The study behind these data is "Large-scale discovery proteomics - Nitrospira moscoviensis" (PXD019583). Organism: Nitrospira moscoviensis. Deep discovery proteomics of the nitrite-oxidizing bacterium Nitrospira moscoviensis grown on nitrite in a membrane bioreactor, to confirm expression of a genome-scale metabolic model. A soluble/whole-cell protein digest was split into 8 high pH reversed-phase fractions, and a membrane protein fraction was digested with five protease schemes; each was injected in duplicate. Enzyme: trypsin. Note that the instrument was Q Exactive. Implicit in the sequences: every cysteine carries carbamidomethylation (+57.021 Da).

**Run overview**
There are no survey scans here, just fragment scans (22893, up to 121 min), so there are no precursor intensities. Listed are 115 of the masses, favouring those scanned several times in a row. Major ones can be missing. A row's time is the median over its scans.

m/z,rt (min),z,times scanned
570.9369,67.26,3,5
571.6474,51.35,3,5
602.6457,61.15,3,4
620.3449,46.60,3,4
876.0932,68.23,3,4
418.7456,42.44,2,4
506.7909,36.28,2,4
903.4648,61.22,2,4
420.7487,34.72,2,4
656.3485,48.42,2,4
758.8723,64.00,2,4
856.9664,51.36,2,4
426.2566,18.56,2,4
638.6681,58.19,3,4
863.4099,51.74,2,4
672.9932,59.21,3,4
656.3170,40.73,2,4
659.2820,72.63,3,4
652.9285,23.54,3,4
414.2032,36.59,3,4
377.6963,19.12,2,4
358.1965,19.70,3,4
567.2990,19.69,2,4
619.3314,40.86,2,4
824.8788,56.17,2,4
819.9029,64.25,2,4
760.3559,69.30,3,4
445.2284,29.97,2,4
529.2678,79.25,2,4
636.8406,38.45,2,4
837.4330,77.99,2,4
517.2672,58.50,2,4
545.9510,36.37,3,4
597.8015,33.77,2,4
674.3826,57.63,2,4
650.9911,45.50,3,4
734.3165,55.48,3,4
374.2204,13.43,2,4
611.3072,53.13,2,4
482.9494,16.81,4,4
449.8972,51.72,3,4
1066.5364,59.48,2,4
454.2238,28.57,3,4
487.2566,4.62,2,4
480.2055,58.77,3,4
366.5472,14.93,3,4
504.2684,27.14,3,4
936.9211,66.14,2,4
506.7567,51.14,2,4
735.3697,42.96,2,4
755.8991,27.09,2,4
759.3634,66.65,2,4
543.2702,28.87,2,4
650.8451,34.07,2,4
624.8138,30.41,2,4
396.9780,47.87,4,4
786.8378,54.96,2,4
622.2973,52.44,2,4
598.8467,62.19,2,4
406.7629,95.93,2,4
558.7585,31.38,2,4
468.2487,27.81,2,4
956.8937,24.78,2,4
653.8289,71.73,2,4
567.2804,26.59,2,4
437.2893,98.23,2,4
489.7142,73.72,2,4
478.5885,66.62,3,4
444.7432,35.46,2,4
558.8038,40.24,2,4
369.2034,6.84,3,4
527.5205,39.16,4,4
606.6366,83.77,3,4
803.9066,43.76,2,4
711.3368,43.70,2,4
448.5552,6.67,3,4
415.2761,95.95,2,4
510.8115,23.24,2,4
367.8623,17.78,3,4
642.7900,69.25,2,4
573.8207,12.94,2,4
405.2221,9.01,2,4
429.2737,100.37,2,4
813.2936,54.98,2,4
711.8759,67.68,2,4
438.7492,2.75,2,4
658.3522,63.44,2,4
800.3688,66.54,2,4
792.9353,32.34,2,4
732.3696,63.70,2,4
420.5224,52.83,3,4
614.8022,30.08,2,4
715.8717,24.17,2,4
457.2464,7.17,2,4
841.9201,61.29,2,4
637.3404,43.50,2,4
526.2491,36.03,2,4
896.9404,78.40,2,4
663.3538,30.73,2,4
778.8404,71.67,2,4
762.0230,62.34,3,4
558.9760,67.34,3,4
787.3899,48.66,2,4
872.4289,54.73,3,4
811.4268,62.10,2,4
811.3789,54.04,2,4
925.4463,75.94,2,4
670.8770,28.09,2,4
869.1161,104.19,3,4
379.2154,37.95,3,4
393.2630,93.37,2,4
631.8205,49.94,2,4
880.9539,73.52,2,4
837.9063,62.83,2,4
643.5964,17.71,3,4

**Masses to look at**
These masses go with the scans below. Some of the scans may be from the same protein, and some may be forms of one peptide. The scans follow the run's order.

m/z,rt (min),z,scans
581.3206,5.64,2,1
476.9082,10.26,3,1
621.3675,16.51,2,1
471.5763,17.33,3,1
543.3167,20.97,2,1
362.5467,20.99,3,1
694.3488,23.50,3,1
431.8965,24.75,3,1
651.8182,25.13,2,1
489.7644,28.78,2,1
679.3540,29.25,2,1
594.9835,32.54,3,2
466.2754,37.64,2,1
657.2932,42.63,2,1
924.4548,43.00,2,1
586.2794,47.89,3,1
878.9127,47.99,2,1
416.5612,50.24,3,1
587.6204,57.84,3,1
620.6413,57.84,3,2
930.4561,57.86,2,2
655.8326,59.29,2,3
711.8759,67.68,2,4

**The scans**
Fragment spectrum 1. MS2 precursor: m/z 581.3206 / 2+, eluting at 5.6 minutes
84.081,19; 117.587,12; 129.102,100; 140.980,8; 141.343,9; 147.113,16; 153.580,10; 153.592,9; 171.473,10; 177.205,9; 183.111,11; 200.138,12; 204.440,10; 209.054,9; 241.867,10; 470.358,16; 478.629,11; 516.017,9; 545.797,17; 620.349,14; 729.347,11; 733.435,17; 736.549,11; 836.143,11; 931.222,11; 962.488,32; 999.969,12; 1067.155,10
Fragment ions: 147.113 is y1; 620.349 is y5; 733.435 is y6; 962.488 is y9; 545.797 is y10(2+); 200.138 is b2; 129.102 is y1-H2O; 183.111 is b2-NH3; 84.081 is K-NH3 immonium
Peptide: AKGGDLGPYRK
Reliability: 0.99
From: peptidylprolyl isomerase (NITMOv2_4628, A0A0K2GJH1)

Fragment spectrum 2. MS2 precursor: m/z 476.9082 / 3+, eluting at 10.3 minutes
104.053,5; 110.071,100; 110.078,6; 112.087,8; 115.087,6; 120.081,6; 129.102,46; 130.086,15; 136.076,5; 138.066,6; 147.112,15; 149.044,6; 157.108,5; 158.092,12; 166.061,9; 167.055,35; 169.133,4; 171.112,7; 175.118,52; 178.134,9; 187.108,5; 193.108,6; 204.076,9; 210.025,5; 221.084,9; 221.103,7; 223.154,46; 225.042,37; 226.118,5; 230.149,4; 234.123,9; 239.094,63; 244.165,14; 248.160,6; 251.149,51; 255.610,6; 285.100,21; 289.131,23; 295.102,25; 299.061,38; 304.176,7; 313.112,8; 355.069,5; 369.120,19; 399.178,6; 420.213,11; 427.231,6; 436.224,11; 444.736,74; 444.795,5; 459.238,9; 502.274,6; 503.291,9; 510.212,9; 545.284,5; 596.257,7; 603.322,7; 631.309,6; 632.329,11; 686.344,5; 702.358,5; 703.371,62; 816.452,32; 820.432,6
Fragment ions: 147.112 is y1; 248.160 is y2; 820.432 is y7; 285.100 is b2; 510.212 is b4; 255.610 is b4(2+); 129.102 is y1-H2O; 130.086 is y1-NH3; 230.149 is y2-H2O; 702.358 is y6-NH3; 221.103 is b2-CH4SO; 545.284 is b5-CH4SO; 104.053 is M immonium; 110.071 is H immonium
Peptide: HM(ox)PQVTEKDVTK
Reliability: 0.90
From: Corrinoid adenosyltransferase (yvqK, A0A0K2GBC6)

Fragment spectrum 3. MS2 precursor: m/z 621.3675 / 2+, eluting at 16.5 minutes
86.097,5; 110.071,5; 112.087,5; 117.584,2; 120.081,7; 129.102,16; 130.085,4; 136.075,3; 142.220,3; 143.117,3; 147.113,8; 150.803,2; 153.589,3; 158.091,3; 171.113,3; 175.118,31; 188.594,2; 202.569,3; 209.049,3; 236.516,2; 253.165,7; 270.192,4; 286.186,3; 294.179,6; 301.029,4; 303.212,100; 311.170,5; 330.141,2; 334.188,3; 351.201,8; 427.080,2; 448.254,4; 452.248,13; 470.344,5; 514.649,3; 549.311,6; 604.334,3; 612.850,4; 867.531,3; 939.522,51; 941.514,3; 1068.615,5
Fragment ions: 175.118 is y1; 303.212 is y2; 270.192 is b2; 939.522 is b8; 158.091 is y1-NH3; 286.186 is y2-NH3; 253.165 is b2-NH3; 612.850 is p-NH3(2+); 86.097 is L/I immonium; 112.087 is R-NH3 immonium
Peptide: LRQELLADKR
Reliability: 0.90
From: peptidylprolyl isomerase (NITMOv2_4628, A0A0K2GJH1)

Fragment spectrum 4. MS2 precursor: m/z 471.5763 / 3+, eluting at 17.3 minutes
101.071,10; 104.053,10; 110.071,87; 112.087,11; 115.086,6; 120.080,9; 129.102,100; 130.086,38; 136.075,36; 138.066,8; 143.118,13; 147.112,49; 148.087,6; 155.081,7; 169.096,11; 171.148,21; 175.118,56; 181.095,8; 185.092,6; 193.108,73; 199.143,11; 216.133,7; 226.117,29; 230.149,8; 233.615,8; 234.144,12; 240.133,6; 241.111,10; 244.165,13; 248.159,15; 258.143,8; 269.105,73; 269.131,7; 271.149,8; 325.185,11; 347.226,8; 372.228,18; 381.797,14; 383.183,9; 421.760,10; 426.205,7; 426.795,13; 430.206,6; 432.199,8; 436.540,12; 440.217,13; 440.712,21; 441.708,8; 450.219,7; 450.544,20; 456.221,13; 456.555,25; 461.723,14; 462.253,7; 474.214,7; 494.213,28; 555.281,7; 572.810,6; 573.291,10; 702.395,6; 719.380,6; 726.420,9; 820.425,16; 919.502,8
Compared with scan 2, the neutral mass is about 16.00 Da lighter. Shared peaks include scan 2's y1 and y2. Moved by the same mass: scan 2's b2 to 269.105, b4 to 494.213.
Fragment ions: 147.112 is y1; 248.159 is y2; 347.226 is y3; 462.253 is y4; 919.502 is y8; 572.810 is y10(2+); 269.105 is b2; 494.213 is b4; 129.102 is y1-H2O; 130.086 is y1-NH3; 230.149 is y2-H2O; 241.111 is a2; 325.185 is int PQV; 456.221 is int MPQV; 474.214 is int TEKD; 101.071 is Q immonium; 104.053 is M immonium; 110.071 is H immonium
Peptide: HMPQVTEKDVTK
Reliability: 0.99
From: Corrinoid adenosyltransferase (yvqK, A0A0K2GBC6)

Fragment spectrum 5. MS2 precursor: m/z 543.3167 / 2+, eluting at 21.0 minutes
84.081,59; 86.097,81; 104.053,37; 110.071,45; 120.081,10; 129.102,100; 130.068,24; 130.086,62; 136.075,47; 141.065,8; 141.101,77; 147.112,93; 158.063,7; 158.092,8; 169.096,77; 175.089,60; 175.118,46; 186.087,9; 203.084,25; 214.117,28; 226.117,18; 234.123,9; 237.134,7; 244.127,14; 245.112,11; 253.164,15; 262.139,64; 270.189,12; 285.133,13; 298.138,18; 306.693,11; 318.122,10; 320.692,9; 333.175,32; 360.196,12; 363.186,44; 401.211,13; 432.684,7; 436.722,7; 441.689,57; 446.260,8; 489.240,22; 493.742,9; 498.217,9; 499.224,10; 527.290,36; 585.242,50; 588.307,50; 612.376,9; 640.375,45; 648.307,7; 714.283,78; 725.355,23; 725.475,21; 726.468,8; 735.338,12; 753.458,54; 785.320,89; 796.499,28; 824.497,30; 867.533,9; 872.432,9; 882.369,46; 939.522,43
Relative to scan 3, this peptide measures about 156.10 Da lighter. Recurring here: that scan's b2 and b8. Moved by the same mass: that scan's y2 to 147.112 (y1 here).
Fragment ions: 147.112 is y1; 262.139 is y2; 333.175 is y3; 446.260 is y4; 270.189 is b2; 527.290 is b4; 640.375 is b5; 320.692 is b5(2+); 753.458 is b6; 824.497 is b7; 939.522 is b8; 129.102 is y1-H2O; 130.086 is y1-NH3; 244.127 is y2-H2O; 245.112 is y2-NH3; 253.164 is b2-NH3; 612.376 is a5; 796.499 is a7; 84.081 is K-NH3 immonium; 86.097 is L/I immonium
Peptide: LRQELLADK
Reliability: 0.99
From: peptidylprolyl isomerase (NITMOv2_4628, A0A0K2GJH1)
Likely interfering peptide: MAPAESYCR [z=2] - 175.118 is y1; 203.084 is b2; 585.242 is y4; 714.283 is y5; 785.320 is y6; 882.369 is y7

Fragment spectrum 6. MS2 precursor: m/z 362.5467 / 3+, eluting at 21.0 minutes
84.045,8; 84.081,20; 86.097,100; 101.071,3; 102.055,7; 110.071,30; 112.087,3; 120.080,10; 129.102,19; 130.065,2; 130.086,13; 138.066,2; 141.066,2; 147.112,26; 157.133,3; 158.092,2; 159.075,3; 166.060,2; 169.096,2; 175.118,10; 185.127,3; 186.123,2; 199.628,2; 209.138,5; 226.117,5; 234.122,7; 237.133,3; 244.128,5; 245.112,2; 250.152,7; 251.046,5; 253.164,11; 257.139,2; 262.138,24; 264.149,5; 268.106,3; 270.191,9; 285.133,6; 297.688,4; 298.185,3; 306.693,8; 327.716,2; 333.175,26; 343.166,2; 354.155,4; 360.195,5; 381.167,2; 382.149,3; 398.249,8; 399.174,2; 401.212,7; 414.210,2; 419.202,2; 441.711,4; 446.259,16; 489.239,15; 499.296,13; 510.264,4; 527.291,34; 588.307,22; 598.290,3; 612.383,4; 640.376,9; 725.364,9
The same neutral mass as scan 5, in a different charge state and at about the same time. Recurring here: that scan's b2, b4, b5, y1, y2, y3 and y4.
Fragment ions: 147.112 is y1; 262.138 is y2; 333.175 is y3; 446.259 is y4; 270.191 is b2; 398.249 is b3; 199.628 is b3(2+); 527.291 is b4; 264.149 is b4(2+); 640.376 is b5; 129.102 is y1-H2O; 130.086 is y1-NH3; 244.128 is y2-H2O; 245.112 is y2-NH3; 253.164 is b2-NH3; 510.264 is b4-NH3; 499.296 is a4; 612.383 is a5; 157.133 is int LA-CO; 185.127 is int LA; 414.210 is int RQE; 84.045 is E-H2O immonium; 84.081 is K-NH3 immonium; 86.097 is L/I immonium; 101.071 is Q immonium; 102.055 is E immonium; 112.087 is R-NH3 immonium
Peptide: LRQELLADK
Reliability: 0.99
From: peptidylprolyl isomerase (NITMOv2_4628, A0A0K2GJH1)
Likely interfering peptide: VNFHVENAR [z=3] - 175.118 is y1; 360.195 is y3; 489.239 is y4; 588.307 is y5; 725.364 is y6

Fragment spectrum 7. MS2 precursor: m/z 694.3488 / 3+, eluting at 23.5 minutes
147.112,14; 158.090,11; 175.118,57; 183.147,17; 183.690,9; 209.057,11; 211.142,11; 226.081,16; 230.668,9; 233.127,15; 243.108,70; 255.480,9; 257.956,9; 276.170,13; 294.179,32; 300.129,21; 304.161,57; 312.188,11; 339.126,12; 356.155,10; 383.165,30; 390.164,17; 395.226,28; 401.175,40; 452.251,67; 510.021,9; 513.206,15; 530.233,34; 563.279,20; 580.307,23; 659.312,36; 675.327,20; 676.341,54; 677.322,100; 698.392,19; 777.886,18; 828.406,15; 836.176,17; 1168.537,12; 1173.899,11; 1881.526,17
Fragment ions: -
Peptide: not identified

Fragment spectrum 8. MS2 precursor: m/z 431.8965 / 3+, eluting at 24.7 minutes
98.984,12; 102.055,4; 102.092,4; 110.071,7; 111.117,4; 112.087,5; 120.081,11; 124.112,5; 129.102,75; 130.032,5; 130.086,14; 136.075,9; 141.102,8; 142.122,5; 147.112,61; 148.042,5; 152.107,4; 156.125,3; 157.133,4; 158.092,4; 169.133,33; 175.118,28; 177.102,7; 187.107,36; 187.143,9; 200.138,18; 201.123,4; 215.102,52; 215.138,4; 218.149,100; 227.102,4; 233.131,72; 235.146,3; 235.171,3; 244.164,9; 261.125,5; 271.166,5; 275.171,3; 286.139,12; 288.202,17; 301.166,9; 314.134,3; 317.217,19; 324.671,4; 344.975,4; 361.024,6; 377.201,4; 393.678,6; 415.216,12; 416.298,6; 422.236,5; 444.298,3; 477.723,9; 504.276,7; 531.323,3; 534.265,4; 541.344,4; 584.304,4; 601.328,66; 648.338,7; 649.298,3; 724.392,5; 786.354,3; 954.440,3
Fragment ions: 147.112 is y1; 416.298 is y3; 531.323 is y4; 129.102 is y1-H2O; 130.086 is y1-NH3; 200.138 is y3-NH3(2+); 158.092 is b3-H2O(2+); 177.102 is a2; 102.055 is E immonium; 112.087 is R-NH3 immonium; 120.081 is F immonium
Peptide: GFKETAEDLRK
Reliability: 0.90
From: Sec-independent protein translocase protein TatA (tatA, A0A0K2GIN4)

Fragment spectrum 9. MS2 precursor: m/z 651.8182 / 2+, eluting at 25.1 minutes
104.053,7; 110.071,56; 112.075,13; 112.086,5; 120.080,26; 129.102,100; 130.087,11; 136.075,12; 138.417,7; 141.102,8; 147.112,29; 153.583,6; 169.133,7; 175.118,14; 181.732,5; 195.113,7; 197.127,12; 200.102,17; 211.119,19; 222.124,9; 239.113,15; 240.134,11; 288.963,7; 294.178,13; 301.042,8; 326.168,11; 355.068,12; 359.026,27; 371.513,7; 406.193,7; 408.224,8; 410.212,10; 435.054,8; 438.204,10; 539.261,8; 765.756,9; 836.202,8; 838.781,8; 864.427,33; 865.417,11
Fragment ions: 147.112 is y1; 294.178 is y2; 408.224 is y3; 539.261 is y4; 864.427 is y7; 200.102 is b2; 438.204 is b4; 129.102 is y1-H2O; 130.087 is y1-NH3; 410.212 is a4; 326.168 is int PVE; 104.053 is M immonium; 110.071 is H immonium; 120.080 is F immonium
Peptide: AQTHPVEMNFK isolated at M+1
Reliability: 0.99
From: Glucose-6-phosphate 1-dehydrogenase (zwf1, A0A0K2GB65)

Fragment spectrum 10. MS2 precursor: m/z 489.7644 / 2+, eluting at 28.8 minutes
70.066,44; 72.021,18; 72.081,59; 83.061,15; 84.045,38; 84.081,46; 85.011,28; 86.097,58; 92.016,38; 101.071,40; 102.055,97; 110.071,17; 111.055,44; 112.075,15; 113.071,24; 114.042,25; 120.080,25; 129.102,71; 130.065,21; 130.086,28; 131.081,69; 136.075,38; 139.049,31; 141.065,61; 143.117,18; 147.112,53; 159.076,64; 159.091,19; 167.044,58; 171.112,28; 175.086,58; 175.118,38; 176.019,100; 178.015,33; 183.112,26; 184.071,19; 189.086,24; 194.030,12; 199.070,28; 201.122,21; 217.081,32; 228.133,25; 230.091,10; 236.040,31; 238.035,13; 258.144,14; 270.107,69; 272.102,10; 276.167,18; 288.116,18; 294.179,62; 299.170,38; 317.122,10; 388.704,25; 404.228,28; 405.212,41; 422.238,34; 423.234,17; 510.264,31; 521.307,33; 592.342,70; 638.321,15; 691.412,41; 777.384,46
Fragment ions: 147.112 is y1; 294.179 is y2; 422.238 is y3; 521.307 is y4; 592.342 is y5; 691.412 is y6; 159.076 is b2; 288.116 is b3; 129.102 is y1-H2O; 130.086 is y1-NH3; 276.167 is y2-H2O; 404.228 is y3-H2O; 405.212 is y3-NH3; 141.065 is b2-H2O; 270.107 is b3-H2O; 131.081 is a2; 299.170 is int AVQ; 72.081 is V immonium; 84.045 is E-H2O immonium; 84.081 is K-NH3 immonium; 101.071 is Q immonium; 102.055 is E immonium; 120.080 is F immonium
Peptide: ASEVAVQFK
Reliability: 0.99
From: Glucose-6-phosphate 1-dehydrogenase (zwf1, A0A0K2GB65)

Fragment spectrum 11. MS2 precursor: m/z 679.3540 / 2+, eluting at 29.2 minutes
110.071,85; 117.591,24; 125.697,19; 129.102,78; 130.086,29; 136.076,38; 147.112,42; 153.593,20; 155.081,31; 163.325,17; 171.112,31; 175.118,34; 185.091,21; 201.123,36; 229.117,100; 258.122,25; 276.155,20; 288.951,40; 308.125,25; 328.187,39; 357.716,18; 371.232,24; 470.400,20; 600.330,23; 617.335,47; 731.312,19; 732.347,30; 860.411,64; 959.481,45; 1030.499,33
Fragment ions: 175.118 is y1; 617.335 is y5; 860.411 is y7; 959.481 is y8; 229.117 is b2; 328.187 is b3; 201.123 is a2
Peptide: VEVAVQDSQVQR
Reliability: 0.99
From: Nitrogen regulatory protein PII (glnB, A0A0K2G9Q0)

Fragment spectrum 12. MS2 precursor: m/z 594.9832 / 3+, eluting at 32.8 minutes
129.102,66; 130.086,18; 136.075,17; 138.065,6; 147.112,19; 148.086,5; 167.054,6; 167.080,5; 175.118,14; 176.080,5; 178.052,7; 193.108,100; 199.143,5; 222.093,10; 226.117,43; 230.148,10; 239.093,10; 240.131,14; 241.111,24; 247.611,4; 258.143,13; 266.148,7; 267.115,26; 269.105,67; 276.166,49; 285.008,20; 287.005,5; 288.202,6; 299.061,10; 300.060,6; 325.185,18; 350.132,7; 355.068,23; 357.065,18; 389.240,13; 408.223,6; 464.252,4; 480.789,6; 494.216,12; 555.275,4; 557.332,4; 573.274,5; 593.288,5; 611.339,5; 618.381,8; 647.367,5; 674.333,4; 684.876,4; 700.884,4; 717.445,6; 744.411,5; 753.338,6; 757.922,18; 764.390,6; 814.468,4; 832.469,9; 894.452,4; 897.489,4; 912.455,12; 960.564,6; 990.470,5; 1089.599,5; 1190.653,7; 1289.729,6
Compared with scan 4, this peptide measures about 370.22 Da heavier. Shared peaks include that scan's b2, b4 and y1. Shifted by that mass, divided by the ion's charge: that scan's y2 to 618.381 (y5 here), y3 to 717.445 (y6 here), y4 to 832.469 (y7 here), y8 to 1289.729 (y11 here), y10(2+) to 757.922 (y13(2+) here).
Fragment ions: 147.112 is y1; 389.240 is y3; 618.381 is y5; 717.445 is y6; 832.469 is y7; 960.564 is y8; 480.789 is y8(2+); 1089.599 is y9; 1190.653 is y10; 1289.729 is y11; 757.922 is y13(2+); 269.105 is b2; 494.216 is b4; 247.611 is b4(2+); 593.288 is b5; 129.102 is y1-H2O; 130.086 is y1-NH3; 258.143 is y2-H2O; 814.468 is y7-H2O; 408.223 is y7-NH3(2+); 700.884 is y12-NH3(2+); 241.111 is a2; 325.185 is int PQV; 555.275 is int PQVTE
Peptide: HMPQVTEKDVTKLEK
Reliability: 0.99
From: Corrinoid adenosyltransferase (yvqK, A0A0K2GBC6)

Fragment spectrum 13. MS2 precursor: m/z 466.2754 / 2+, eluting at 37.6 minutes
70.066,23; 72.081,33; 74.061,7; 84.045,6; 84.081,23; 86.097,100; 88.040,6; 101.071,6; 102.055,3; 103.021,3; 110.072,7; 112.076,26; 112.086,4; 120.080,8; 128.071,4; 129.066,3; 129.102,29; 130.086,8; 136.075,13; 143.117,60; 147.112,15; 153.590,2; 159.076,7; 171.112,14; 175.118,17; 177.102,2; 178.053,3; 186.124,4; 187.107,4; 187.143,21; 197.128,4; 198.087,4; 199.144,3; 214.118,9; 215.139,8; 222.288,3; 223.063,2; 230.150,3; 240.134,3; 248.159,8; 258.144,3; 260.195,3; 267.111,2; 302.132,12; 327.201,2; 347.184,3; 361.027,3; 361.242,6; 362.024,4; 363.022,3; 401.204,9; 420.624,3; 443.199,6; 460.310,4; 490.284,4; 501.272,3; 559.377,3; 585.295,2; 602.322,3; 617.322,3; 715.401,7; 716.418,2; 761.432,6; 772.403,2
Fragment ions: 147.112 is y1; 260.195 is y2; 490.284 is y4; 159.076 is b2; 129.102 is y1-H2O; 130.086 is y1-NH3; 198.087 is b3-H2O; 74.061 is T immonium; 84.045 is E-H2O immonium; 84.081 is K-NH3 immonium; 86.097 is L/I immonium; 102.055 is E immonium
Peptide: SAGLLTELK
Reliability: 0.98
From: Formate dehydrogenase, gamma subunit (fdsG, A0A0K2GH83)

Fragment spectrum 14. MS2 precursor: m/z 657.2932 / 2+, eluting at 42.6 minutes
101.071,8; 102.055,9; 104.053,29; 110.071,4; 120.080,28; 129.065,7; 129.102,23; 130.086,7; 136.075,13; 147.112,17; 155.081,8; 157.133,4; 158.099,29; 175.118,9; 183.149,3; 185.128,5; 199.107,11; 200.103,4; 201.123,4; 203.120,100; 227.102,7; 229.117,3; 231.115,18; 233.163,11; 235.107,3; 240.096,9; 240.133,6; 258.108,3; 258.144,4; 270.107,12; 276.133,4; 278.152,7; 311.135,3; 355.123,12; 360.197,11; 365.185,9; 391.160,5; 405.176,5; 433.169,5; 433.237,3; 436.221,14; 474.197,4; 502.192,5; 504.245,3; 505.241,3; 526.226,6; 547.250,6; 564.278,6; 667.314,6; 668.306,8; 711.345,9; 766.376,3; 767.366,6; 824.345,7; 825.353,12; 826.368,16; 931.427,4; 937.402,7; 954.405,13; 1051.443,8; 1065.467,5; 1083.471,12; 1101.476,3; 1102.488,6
Fragment ions: 147.112 is y1; 278.152 is y2; 365.185 is y3; 436.221 is y4; 564.278 is y5; 711.345 is y6; 826.368 is y7; 1083.471 is y9; 231.115 is b2; 129.102 is y1-H2O; 130.086 is y1-NH3; 547.250 is y5-NH3; 405.176 is y7-NH3(2+); 937.402 is y8-NH3; 1065.467 is y9-H2O; 203.120 is a2; 200.103 is int QA; 201.123 is int VE-CO; 229.117 is int VE; 240.096 is int EQ-H2O; 258.108 is int EQ; 276.133 is int FQ; 391.160 is int QDF; 101.071 is Q immonium; 102.055 is E immonium; 104.053 is M immonium; 120.080 is F immonium
Peptide: MVEQDFQASMK
Reliability: 0.99
From: Sec-independent protein translocase protein TatA (tatA, A0A0K2GIN4)

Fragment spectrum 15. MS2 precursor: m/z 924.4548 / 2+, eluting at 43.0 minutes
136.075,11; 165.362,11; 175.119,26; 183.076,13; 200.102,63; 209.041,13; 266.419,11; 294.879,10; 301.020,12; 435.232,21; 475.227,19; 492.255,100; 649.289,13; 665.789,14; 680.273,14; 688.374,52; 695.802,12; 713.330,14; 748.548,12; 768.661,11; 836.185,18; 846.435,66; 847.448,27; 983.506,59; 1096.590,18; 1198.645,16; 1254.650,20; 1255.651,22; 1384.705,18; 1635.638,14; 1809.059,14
Fragment ions: 175.119 is y1; 492.255 is y4; 688.374 is y6; 846.435 is y8; 983.506 is y9; 1096.590 is y10; 1254.650 is y12; 200.102 is b2; 475.227 is y4-NH3; 183.076 is b2-NH3; 136.075 is Y immonium; 1255.651 is y12 isotope
Peptide: AQYTEGTIHGTPVPGYR isolated at M+1
Reliability: 0.99
From: Glucose-6-phosphate 1-dehydrogenase (zwf1, A0A0K2GB65)

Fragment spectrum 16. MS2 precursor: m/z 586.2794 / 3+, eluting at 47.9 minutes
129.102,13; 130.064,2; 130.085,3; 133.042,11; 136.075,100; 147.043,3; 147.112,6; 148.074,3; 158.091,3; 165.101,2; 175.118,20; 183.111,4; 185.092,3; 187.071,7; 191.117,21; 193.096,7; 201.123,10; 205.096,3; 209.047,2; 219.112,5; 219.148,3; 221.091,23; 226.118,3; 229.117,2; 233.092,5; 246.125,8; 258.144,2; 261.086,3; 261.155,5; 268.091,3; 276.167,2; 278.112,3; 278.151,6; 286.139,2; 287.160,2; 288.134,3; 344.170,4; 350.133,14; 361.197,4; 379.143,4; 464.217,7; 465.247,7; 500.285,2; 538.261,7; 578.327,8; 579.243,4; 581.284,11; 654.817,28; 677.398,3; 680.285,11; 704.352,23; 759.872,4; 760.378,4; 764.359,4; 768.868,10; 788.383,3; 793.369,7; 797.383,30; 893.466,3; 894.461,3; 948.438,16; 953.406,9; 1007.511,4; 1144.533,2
Fragment ions: 175.118 is y1; 538.261 is y4; 764.359 is y6; 948.438 is y8; 581.284 is y10(2+); 654.817 is y11(2+); 704.352 is y12(2+); 768.868 is y13(2+); 797.383 is y14(2+); 221.091 is b2; 350.133 is b3; 158.091 is y1-NH3; 1144.533 is y10-NH3; 759.872 is y13-H2O(2+); 788.383 is y14-H2O(2+); 193.096 is a2; 185.092 is int PS; 187.071 is int GE; 201.123 is int EV-CO; 205.096 is int FG; 229.117 is int EV; 286.139 is int GEV; 361.197 is int FGR; 136.075 is Y immonium; 760.378 is y13-H2O(2+) isotope
Peptide: YGEVFGRPSPEAYER
Reliability: 0.99
From: Glucose-6-phosphate 1-dehydrogenase (zwf1, A0A0K2GB65)
Likely interfering peptide: AFCLTDGEMK [z=2] - 147.112 is y1; 219.112 is b2; 278.151 is y2; 379.143 is b3; 464.217 is y4; 579.243 is y5; 680.285 is y6; 793.369 is y7; 953.406 is y8

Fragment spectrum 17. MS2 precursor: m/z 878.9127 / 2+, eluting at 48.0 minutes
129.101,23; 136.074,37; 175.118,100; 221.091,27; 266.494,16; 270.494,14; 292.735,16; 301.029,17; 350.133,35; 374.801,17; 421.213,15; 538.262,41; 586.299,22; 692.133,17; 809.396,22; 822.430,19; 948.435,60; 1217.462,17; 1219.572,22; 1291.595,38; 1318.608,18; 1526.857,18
Same neutral mass as scan 16, in a different charge state and at about the same time. Shared peaks include that scan's b2, b3, y1, y4 and y8.
Fragment ions: 175.118 is y1; 538.262 is y4; 948.435 is y8; 221.091 is b2; 350.133 is b3; 809.396 is b7; 1219.572 is b11; 1291.595 is y11-NH3; 136.074 is Y immonium
Peptide: YGEVFGRPSPEAYER
Reliability: 0.90
From: Glucose-6-phosphate 1-dehydrogenase (zwf1, A0A0K2GB65)

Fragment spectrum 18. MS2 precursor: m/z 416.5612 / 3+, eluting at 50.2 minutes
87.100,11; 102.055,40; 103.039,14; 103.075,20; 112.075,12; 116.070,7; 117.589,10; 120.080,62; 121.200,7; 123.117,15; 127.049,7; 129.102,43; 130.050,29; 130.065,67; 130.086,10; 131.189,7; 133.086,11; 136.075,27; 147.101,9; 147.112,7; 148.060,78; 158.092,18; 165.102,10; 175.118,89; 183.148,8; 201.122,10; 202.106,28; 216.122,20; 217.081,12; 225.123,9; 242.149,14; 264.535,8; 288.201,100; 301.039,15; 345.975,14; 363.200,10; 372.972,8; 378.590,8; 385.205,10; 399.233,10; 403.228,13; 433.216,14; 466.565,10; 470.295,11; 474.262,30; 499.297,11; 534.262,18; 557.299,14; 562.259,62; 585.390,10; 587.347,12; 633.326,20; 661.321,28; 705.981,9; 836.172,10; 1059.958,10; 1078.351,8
Fragment ions: 175.118 is y1; 288.201 is y2; 403.228 is y3; 474.262 is y4; 587.347 is y5; 433.216 is b3; 562.259 is b4; 661.321 is b5; 158.092 is y1-NH3; 534.262 is a4; 102.055 is E immonium; 120.080 is F immonium
Peptide: RFEEVIADIR
Reliability: 0.99
From: peptidylprolyl isomerase (NITMOv2_4628, A0A0K2GJH1)

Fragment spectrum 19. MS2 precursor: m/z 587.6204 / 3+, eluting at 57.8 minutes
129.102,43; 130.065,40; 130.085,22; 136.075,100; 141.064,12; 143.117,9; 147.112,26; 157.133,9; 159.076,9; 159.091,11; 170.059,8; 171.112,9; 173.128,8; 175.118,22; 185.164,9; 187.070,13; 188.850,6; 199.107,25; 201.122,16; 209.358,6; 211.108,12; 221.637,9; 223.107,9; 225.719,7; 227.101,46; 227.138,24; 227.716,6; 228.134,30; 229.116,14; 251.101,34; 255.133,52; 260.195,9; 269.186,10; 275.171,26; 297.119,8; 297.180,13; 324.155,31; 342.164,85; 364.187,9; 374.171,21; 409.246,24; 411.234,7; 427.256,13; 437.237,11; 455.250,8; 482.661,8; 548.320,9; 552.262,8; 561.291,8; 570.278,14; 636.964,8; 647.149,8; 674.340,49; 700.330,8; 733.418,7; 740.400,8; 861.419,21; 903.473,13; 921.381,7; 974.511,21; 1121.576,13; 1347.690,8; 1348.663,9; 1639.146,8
Fragment ions: 147.112 is y1; 275.171 is y3; 861.419 is y7; 974.511 is y8; 1121.576 is y9; 561.291 is y9(2+); 1347.690 is y11; 674.340 is y11(2+); 228.134 is b2; 129.102 is y1-H2O; 130.085 is y1-NH3; 201.122 is y2-NH3; 211.108 is b2-NH3; 374.171 is int PEF; 159.091 is W immonium
Peptide: VQGEPEFLWERDGAK
Reliability: 0.99
From: Corrinoid adenosyltransferase (yvqK, A0A0K2GBC6)

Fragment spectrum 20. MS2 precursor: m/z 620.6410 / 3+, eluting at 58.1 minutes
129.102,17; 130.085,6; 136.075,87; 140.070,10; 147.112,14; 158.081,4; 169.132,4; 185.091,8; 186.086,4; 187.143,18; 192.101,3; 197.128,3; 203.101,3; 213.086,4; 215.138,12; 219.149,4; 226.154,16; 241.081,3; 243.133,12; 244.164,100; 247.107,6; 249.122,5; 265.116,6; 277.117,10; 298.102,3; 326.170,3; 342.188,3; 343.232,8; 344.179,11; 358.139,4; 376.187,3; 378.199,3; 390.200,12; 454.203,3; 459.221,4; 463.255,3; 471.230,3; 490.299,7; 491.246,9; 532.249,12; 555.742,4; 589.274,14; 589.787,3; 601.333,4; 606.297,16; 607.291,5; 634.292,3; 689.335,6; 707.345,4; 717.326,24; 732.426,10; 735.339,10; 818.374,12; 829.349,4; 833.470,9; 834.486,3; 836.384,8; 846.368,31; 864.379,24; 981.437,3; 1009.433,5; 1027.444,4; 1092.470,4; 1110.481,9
Fragment ions: 147.112 is y1; 244.164 is y2; 343.232 is y3; 490.299 is y4; 732.426 is y6; 833.470 is y7; 735.339 is b6; 864.379 is b7; 1027.444 is b8; 129.102 is y1-H2O; 130.085 is y1-NH3; 226.154 is y2-H2O; 601.333 is y5-H2O; 213.086 is b2-H2O; 532.249 is b4-H2O; 589.274 is b5-H2O; 717.326 is b6-H2O; 846.368 is b7-H2O; 1009.433 is b8-H2O; 1110.481 is b9-H2O; 555.742 is b9-H2O(2+); 203.101 is a2; 707.345 is a6; 836.384 is a7; 169.132 is int VP-CO; 186.086 is int GQ; 187.143 is int TI-CO; 197.128 is int VP; 215.138 is int TI; 243.133 is int IE; 247.107 is int TY-H2O; 249.122 is int EF-CO; 265.116 is int TY; 277.117 is int EF; 326.170 is int TIE-H2O; 342.188 is int RGQ; 344.179 is int TIE; 376.187 is int EFV; 378.199 is int YTI; 390.200 is int IEF; 471.230 is int RGQE; 491.246 is int TIEF; 136.075 is Y immonium
Peptide: ETYRGQEYTIEFVPK
Reliability: 0.99
From: Nitrogen regulatory protein PII (glnB, A0A0K2G9Q0)

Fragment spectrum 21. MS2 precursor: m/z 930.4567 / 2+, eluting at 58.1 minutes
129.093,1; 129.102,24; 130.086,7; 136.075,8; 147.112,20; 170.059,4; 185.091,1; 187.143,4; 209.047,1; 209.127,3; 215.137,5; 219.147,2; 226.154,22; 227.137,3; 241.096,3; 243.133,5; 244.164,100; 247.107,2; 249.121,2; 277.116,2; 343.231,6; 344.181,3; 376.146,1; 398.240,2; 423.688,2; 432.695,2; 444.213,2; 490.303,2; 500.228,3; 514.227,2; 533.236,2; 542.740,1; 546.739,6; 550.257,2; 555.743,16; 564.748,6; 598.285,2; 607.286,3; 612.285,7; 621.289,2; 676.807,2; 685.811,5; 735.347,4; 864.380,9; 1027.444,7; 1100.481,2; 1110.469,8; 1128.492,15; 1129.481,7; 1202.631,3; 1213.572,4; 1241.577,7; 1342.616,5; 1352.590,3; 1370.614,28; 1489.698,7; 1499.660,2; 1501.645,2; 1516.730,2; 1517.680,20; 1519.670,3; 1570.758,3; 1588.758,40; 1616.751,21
Same neutral mass as scan 20, at another charge and at about the same time. Shared peaks include scan 20's b6, b7, b8, y1, y2, y3 and y4.
Fragment ions: 147.112 is y1; 244.164 is y2; 343.231 is y3; 490.303 is y4; 550.257 is b4; 607.286 is b5; 735.347 is b6; 864.380 is b7; 432.695 is b7(2+); 1027.444 is b8; 514.227 is b8(2+); 1128.492 is b9; 564.748 is b9(2+); 1241.577 is b10; 621.289 is b10(2+); 1370.614 is b11; 685.811 is b11(2+); 1517.680 is b12; 1616.751 is b13; 129.102 is y1-H2O; 130.086 is y1-NH3; 226.154 is y2-H2O; 227.137 is y2-NH3; 376.146 is b3-H2O; 533.236 is b4-NH3; 423.688 is b7-H2O(2+); 1110.469 is b9-H2O; 555.743 is b9-H2O(2+); 612.285 is b10-H2O(2+); 1352.590 is b11-H2O; 676.807 is b11-H2O(2+); 1499.660 is b12-H2O; 1213.572 is a10; 1342.616 is a11; 1489.698 is a12; 1588.758 is a13; 187.143 is int TI-CO; 215.137 is int TI; 243.133 is int IE; 249.121 is int EF-CO; 277.116 is int EF; 344.181 is int TIE; 136.075 is Y immonium
Peptide: ETYRGQEYTIEFVPK
Reliability: 0.99
From: Nitrogen regulatory protein PII (glnB, A0A0K2G9Q0)

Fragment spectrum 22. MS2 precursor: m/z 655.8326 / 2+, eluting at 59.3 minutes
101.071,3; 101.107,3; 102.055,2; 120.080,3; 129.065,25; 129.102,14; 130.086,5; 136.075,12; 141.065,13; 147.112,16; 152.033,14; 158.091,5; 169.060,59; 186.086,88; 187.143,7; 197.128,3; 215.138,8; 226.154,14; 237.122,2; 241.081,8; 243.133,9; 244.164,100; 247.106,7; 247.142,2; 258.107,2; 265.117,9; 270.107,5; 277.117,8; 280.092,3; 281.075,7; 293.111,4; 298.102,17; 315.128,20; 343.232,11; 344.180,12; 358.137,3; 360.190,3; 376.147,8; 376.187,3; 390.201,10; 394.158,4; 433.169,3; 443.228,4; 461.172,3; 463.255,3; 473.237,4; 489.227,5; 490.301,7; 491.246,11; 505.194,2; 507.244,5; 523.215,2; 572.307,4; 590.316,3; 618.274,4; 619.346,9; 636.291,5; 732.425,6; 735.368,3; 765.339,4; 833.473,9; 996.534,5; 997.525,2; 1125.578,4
Compared with scan 21, this peptide measures about 549.25 Da lighter. The peaks in common include scan 21's y1, y2, y3 and y4. Moved by the same mass: scan 21's b7 to 315.128 (b3 here).
Fragment ions: 147.112 is y1; 244.164 is y2; 343.232 is y3; 490.301 is y4; 619.346 is y5; 732.425 is y6; 833.473 is y7; 996.534 is y8; 1125.578 is y9; 186.086 is b2; 315.128 is b3; 129.102 is y1-H2O; 130.086 is y1-NH3; 226.154 is y2-H2O; 169.060 is b2-NH3; 298.102 is b3-NH3; 158.091 is a2; 187.143 is int TI-CO; 197.128 is int VP; 215.138 is int TI; 237.122 is int YT-CO; 243.133 is int IE; 247.106 is int YT-H2O; 247.142 is int FV; 258.107 is int QE; 265.117 is int YT; 277.117 is int EF; 293.111 is int EY; 344.180 is int TIE; 376.147 is int EYT-H2O; 376.187 is int EFV; 390.201 is int IEF; 394.158 is int EYT; 473.237 is int EFVP; 491.246 is int TIEF; 507.244 is int EYTI; 101.071 is Q immonium; 101.107 is K immonium; 102.055 is E immonium; 120.080 is F immonium; 136.075 is Y immonium
Peptide: GQEYTIEFVPK
Reliability: 0.99
From: Nitrogen regulatory protein PII (glnB, A0A0K2G9Q0)

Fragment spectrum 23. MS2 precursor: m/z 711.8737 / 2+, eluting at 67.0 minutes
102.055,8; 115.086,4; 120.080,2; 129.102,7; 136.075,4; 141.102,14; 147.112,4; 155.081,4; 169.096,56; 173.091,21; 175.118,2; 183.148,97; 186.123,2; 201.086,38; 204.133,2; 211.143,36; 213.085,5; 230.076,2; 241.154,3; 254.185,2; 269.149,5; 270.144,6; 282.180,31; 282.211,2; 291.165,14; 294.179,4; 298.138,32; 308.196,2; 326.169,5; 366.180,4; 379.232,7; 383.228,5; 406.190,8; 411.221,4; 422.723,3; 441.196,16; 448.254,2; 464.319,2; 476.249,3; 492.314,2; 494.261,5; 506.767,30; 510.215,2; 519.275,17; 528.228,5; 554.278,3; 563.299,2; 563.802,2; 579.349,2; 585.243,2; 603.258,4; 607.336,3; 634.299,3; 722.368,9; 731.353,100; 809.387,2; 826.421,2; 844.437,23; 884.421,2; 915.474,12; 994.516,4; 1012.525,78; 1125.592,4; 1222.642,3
Fragment ions: 147.112 is y1; 204.133 is y2; 291.165 is y3; 406.190 is y4; 519.275 is y5; 634.299 is y6; 731.353 is y7; 366.180 is y7(2+); 844.437 is y8; 422.723 is y8(2+); 915.474 is y9; 1012.525 is y10; 506.767 is y10(2+); 201.086 is b2; 298.138 is b3; 411.221 is b4; 129.102 is y1-H2O; 186.123 is y2-H2O; 826.421 is y8-H2O; 994.516 is y10-H2O; 173.091 is a2; 270.144 is a3; 383.228 is a4; 141.102 is int PA-CO; 169.096 is int PA; 183.148 is int PL-CO; 211.143 is int PL; 213.085 is int PD; 282.180 is int LPA; 308.196 is int PLP; 326.169 is int LPD; 379.232 is int PLPA; 441.196 is int PDLD; 492.314 is int PLPAL; 494.261 is int PALPD; 528.228 is int PDLDS; 102.055 is E immonium
Peptide: AEPLPALPDLDSGK
Reliability: 0.99
From: Uncharacterized protein (NITMOv2_0316, A0A0K2G7A8)

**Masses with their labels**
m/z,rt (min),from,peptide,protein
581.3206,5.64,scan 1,AKGGDLGPYRK,peptidylprolyl isomerase (A0A0K2GJH1)
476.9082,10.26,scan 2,HM(ox)PQVTEKDVTK,yvqK
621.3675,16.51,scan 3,LRQELLADKR,peptidylprolyl isomerase (A0A0K2GJH1)
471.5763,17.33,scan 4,HMPQVTEKDVTK,yvqK
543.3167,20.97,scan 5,LRQELLADK,peptidylprolyl isomerase (A0A0K2GJH1)
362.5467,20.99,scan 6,LRQELLADK,peptidylprolyl isomerase (A0A0K2GJH1)
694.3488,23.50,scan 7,not assigned,-
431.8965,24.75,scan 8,GFKETAEDLRK,tatA
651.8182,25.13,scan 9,AQTHPVEMNFK isolated at M+1,zwf1
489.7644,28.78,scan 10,ASEVAVQFK,zwf1
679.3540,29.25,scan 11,VEVAVQDSQVQR,glnB
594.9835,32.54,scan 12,HMPQVTEKDVTKLEK,yvqK
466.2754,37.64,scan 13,SAGLLTELK,fdsG
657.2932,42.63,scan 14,MVEQDFQASMK,tatA
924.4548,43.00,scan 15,AQYTEGTIHGTPVPGYR isolated at M+1,zwf1
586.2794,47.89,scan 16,YGEVFGRPSPEAYER,zwf1
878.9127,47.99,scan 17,YGEVFGRPSPEAYER,zwf1
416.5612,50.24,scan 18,RFEEVIADIR,peptidylprolyl isomerase (A0A0K2GJH1)
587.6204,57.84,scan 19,VQGEPEFLWERDGAK,yvqK
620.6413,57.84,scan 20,ETYRGQEYTIEFVPK,glnB
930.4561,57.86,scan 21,ETYRGQEYTIEFVPK,glnB
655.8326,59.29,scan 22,GQEYTIEFVPK,glnB
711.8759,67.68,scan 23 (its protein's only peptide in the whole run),AEPLPALPDLDSGK,Uncharacterized protein (A0A0K2G7A8) (rests on one peptide)

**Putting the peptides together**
- Scans 1, 3, 5, 6 and 18: 4 peptides of peptidylprolyl isomerase (NITMOv2_4628, A0A0K2GJH1). These scans cover residues 188-198, 250-259 and 262-271 of its 292 residues.
- Scans 2, 4, 12 and 19: 3 peptides of Corrinoid adenosyltransferase (yvqK, A0A0K2GBC6). These scans cover residues 92-106 and 181-195 of its 198 residues.
- Scans 8 and 14: 2 peptides of Sec-independent protein translocase protein TatA (tatA, A0A0K2GIN4). These scans cover residues 38-48 and 63-73 of its 96 residues.
- Scans 9, 10, 15, 16 and 17: 4 peptides of Glucose-6-phosphate 1-dehydrogenase (zwf1, A0A0K2GB65). These scans cover residues 311-327, 370-378 and 421-446 of its 514 residues.
- Scans 11, 20, 21 and 22: 3 peptides of Nitrogen regulatory protein PII (glnB, A0A0K2G9Q0). These scans cover residues 44-58 and 61-72 of its 112 residues.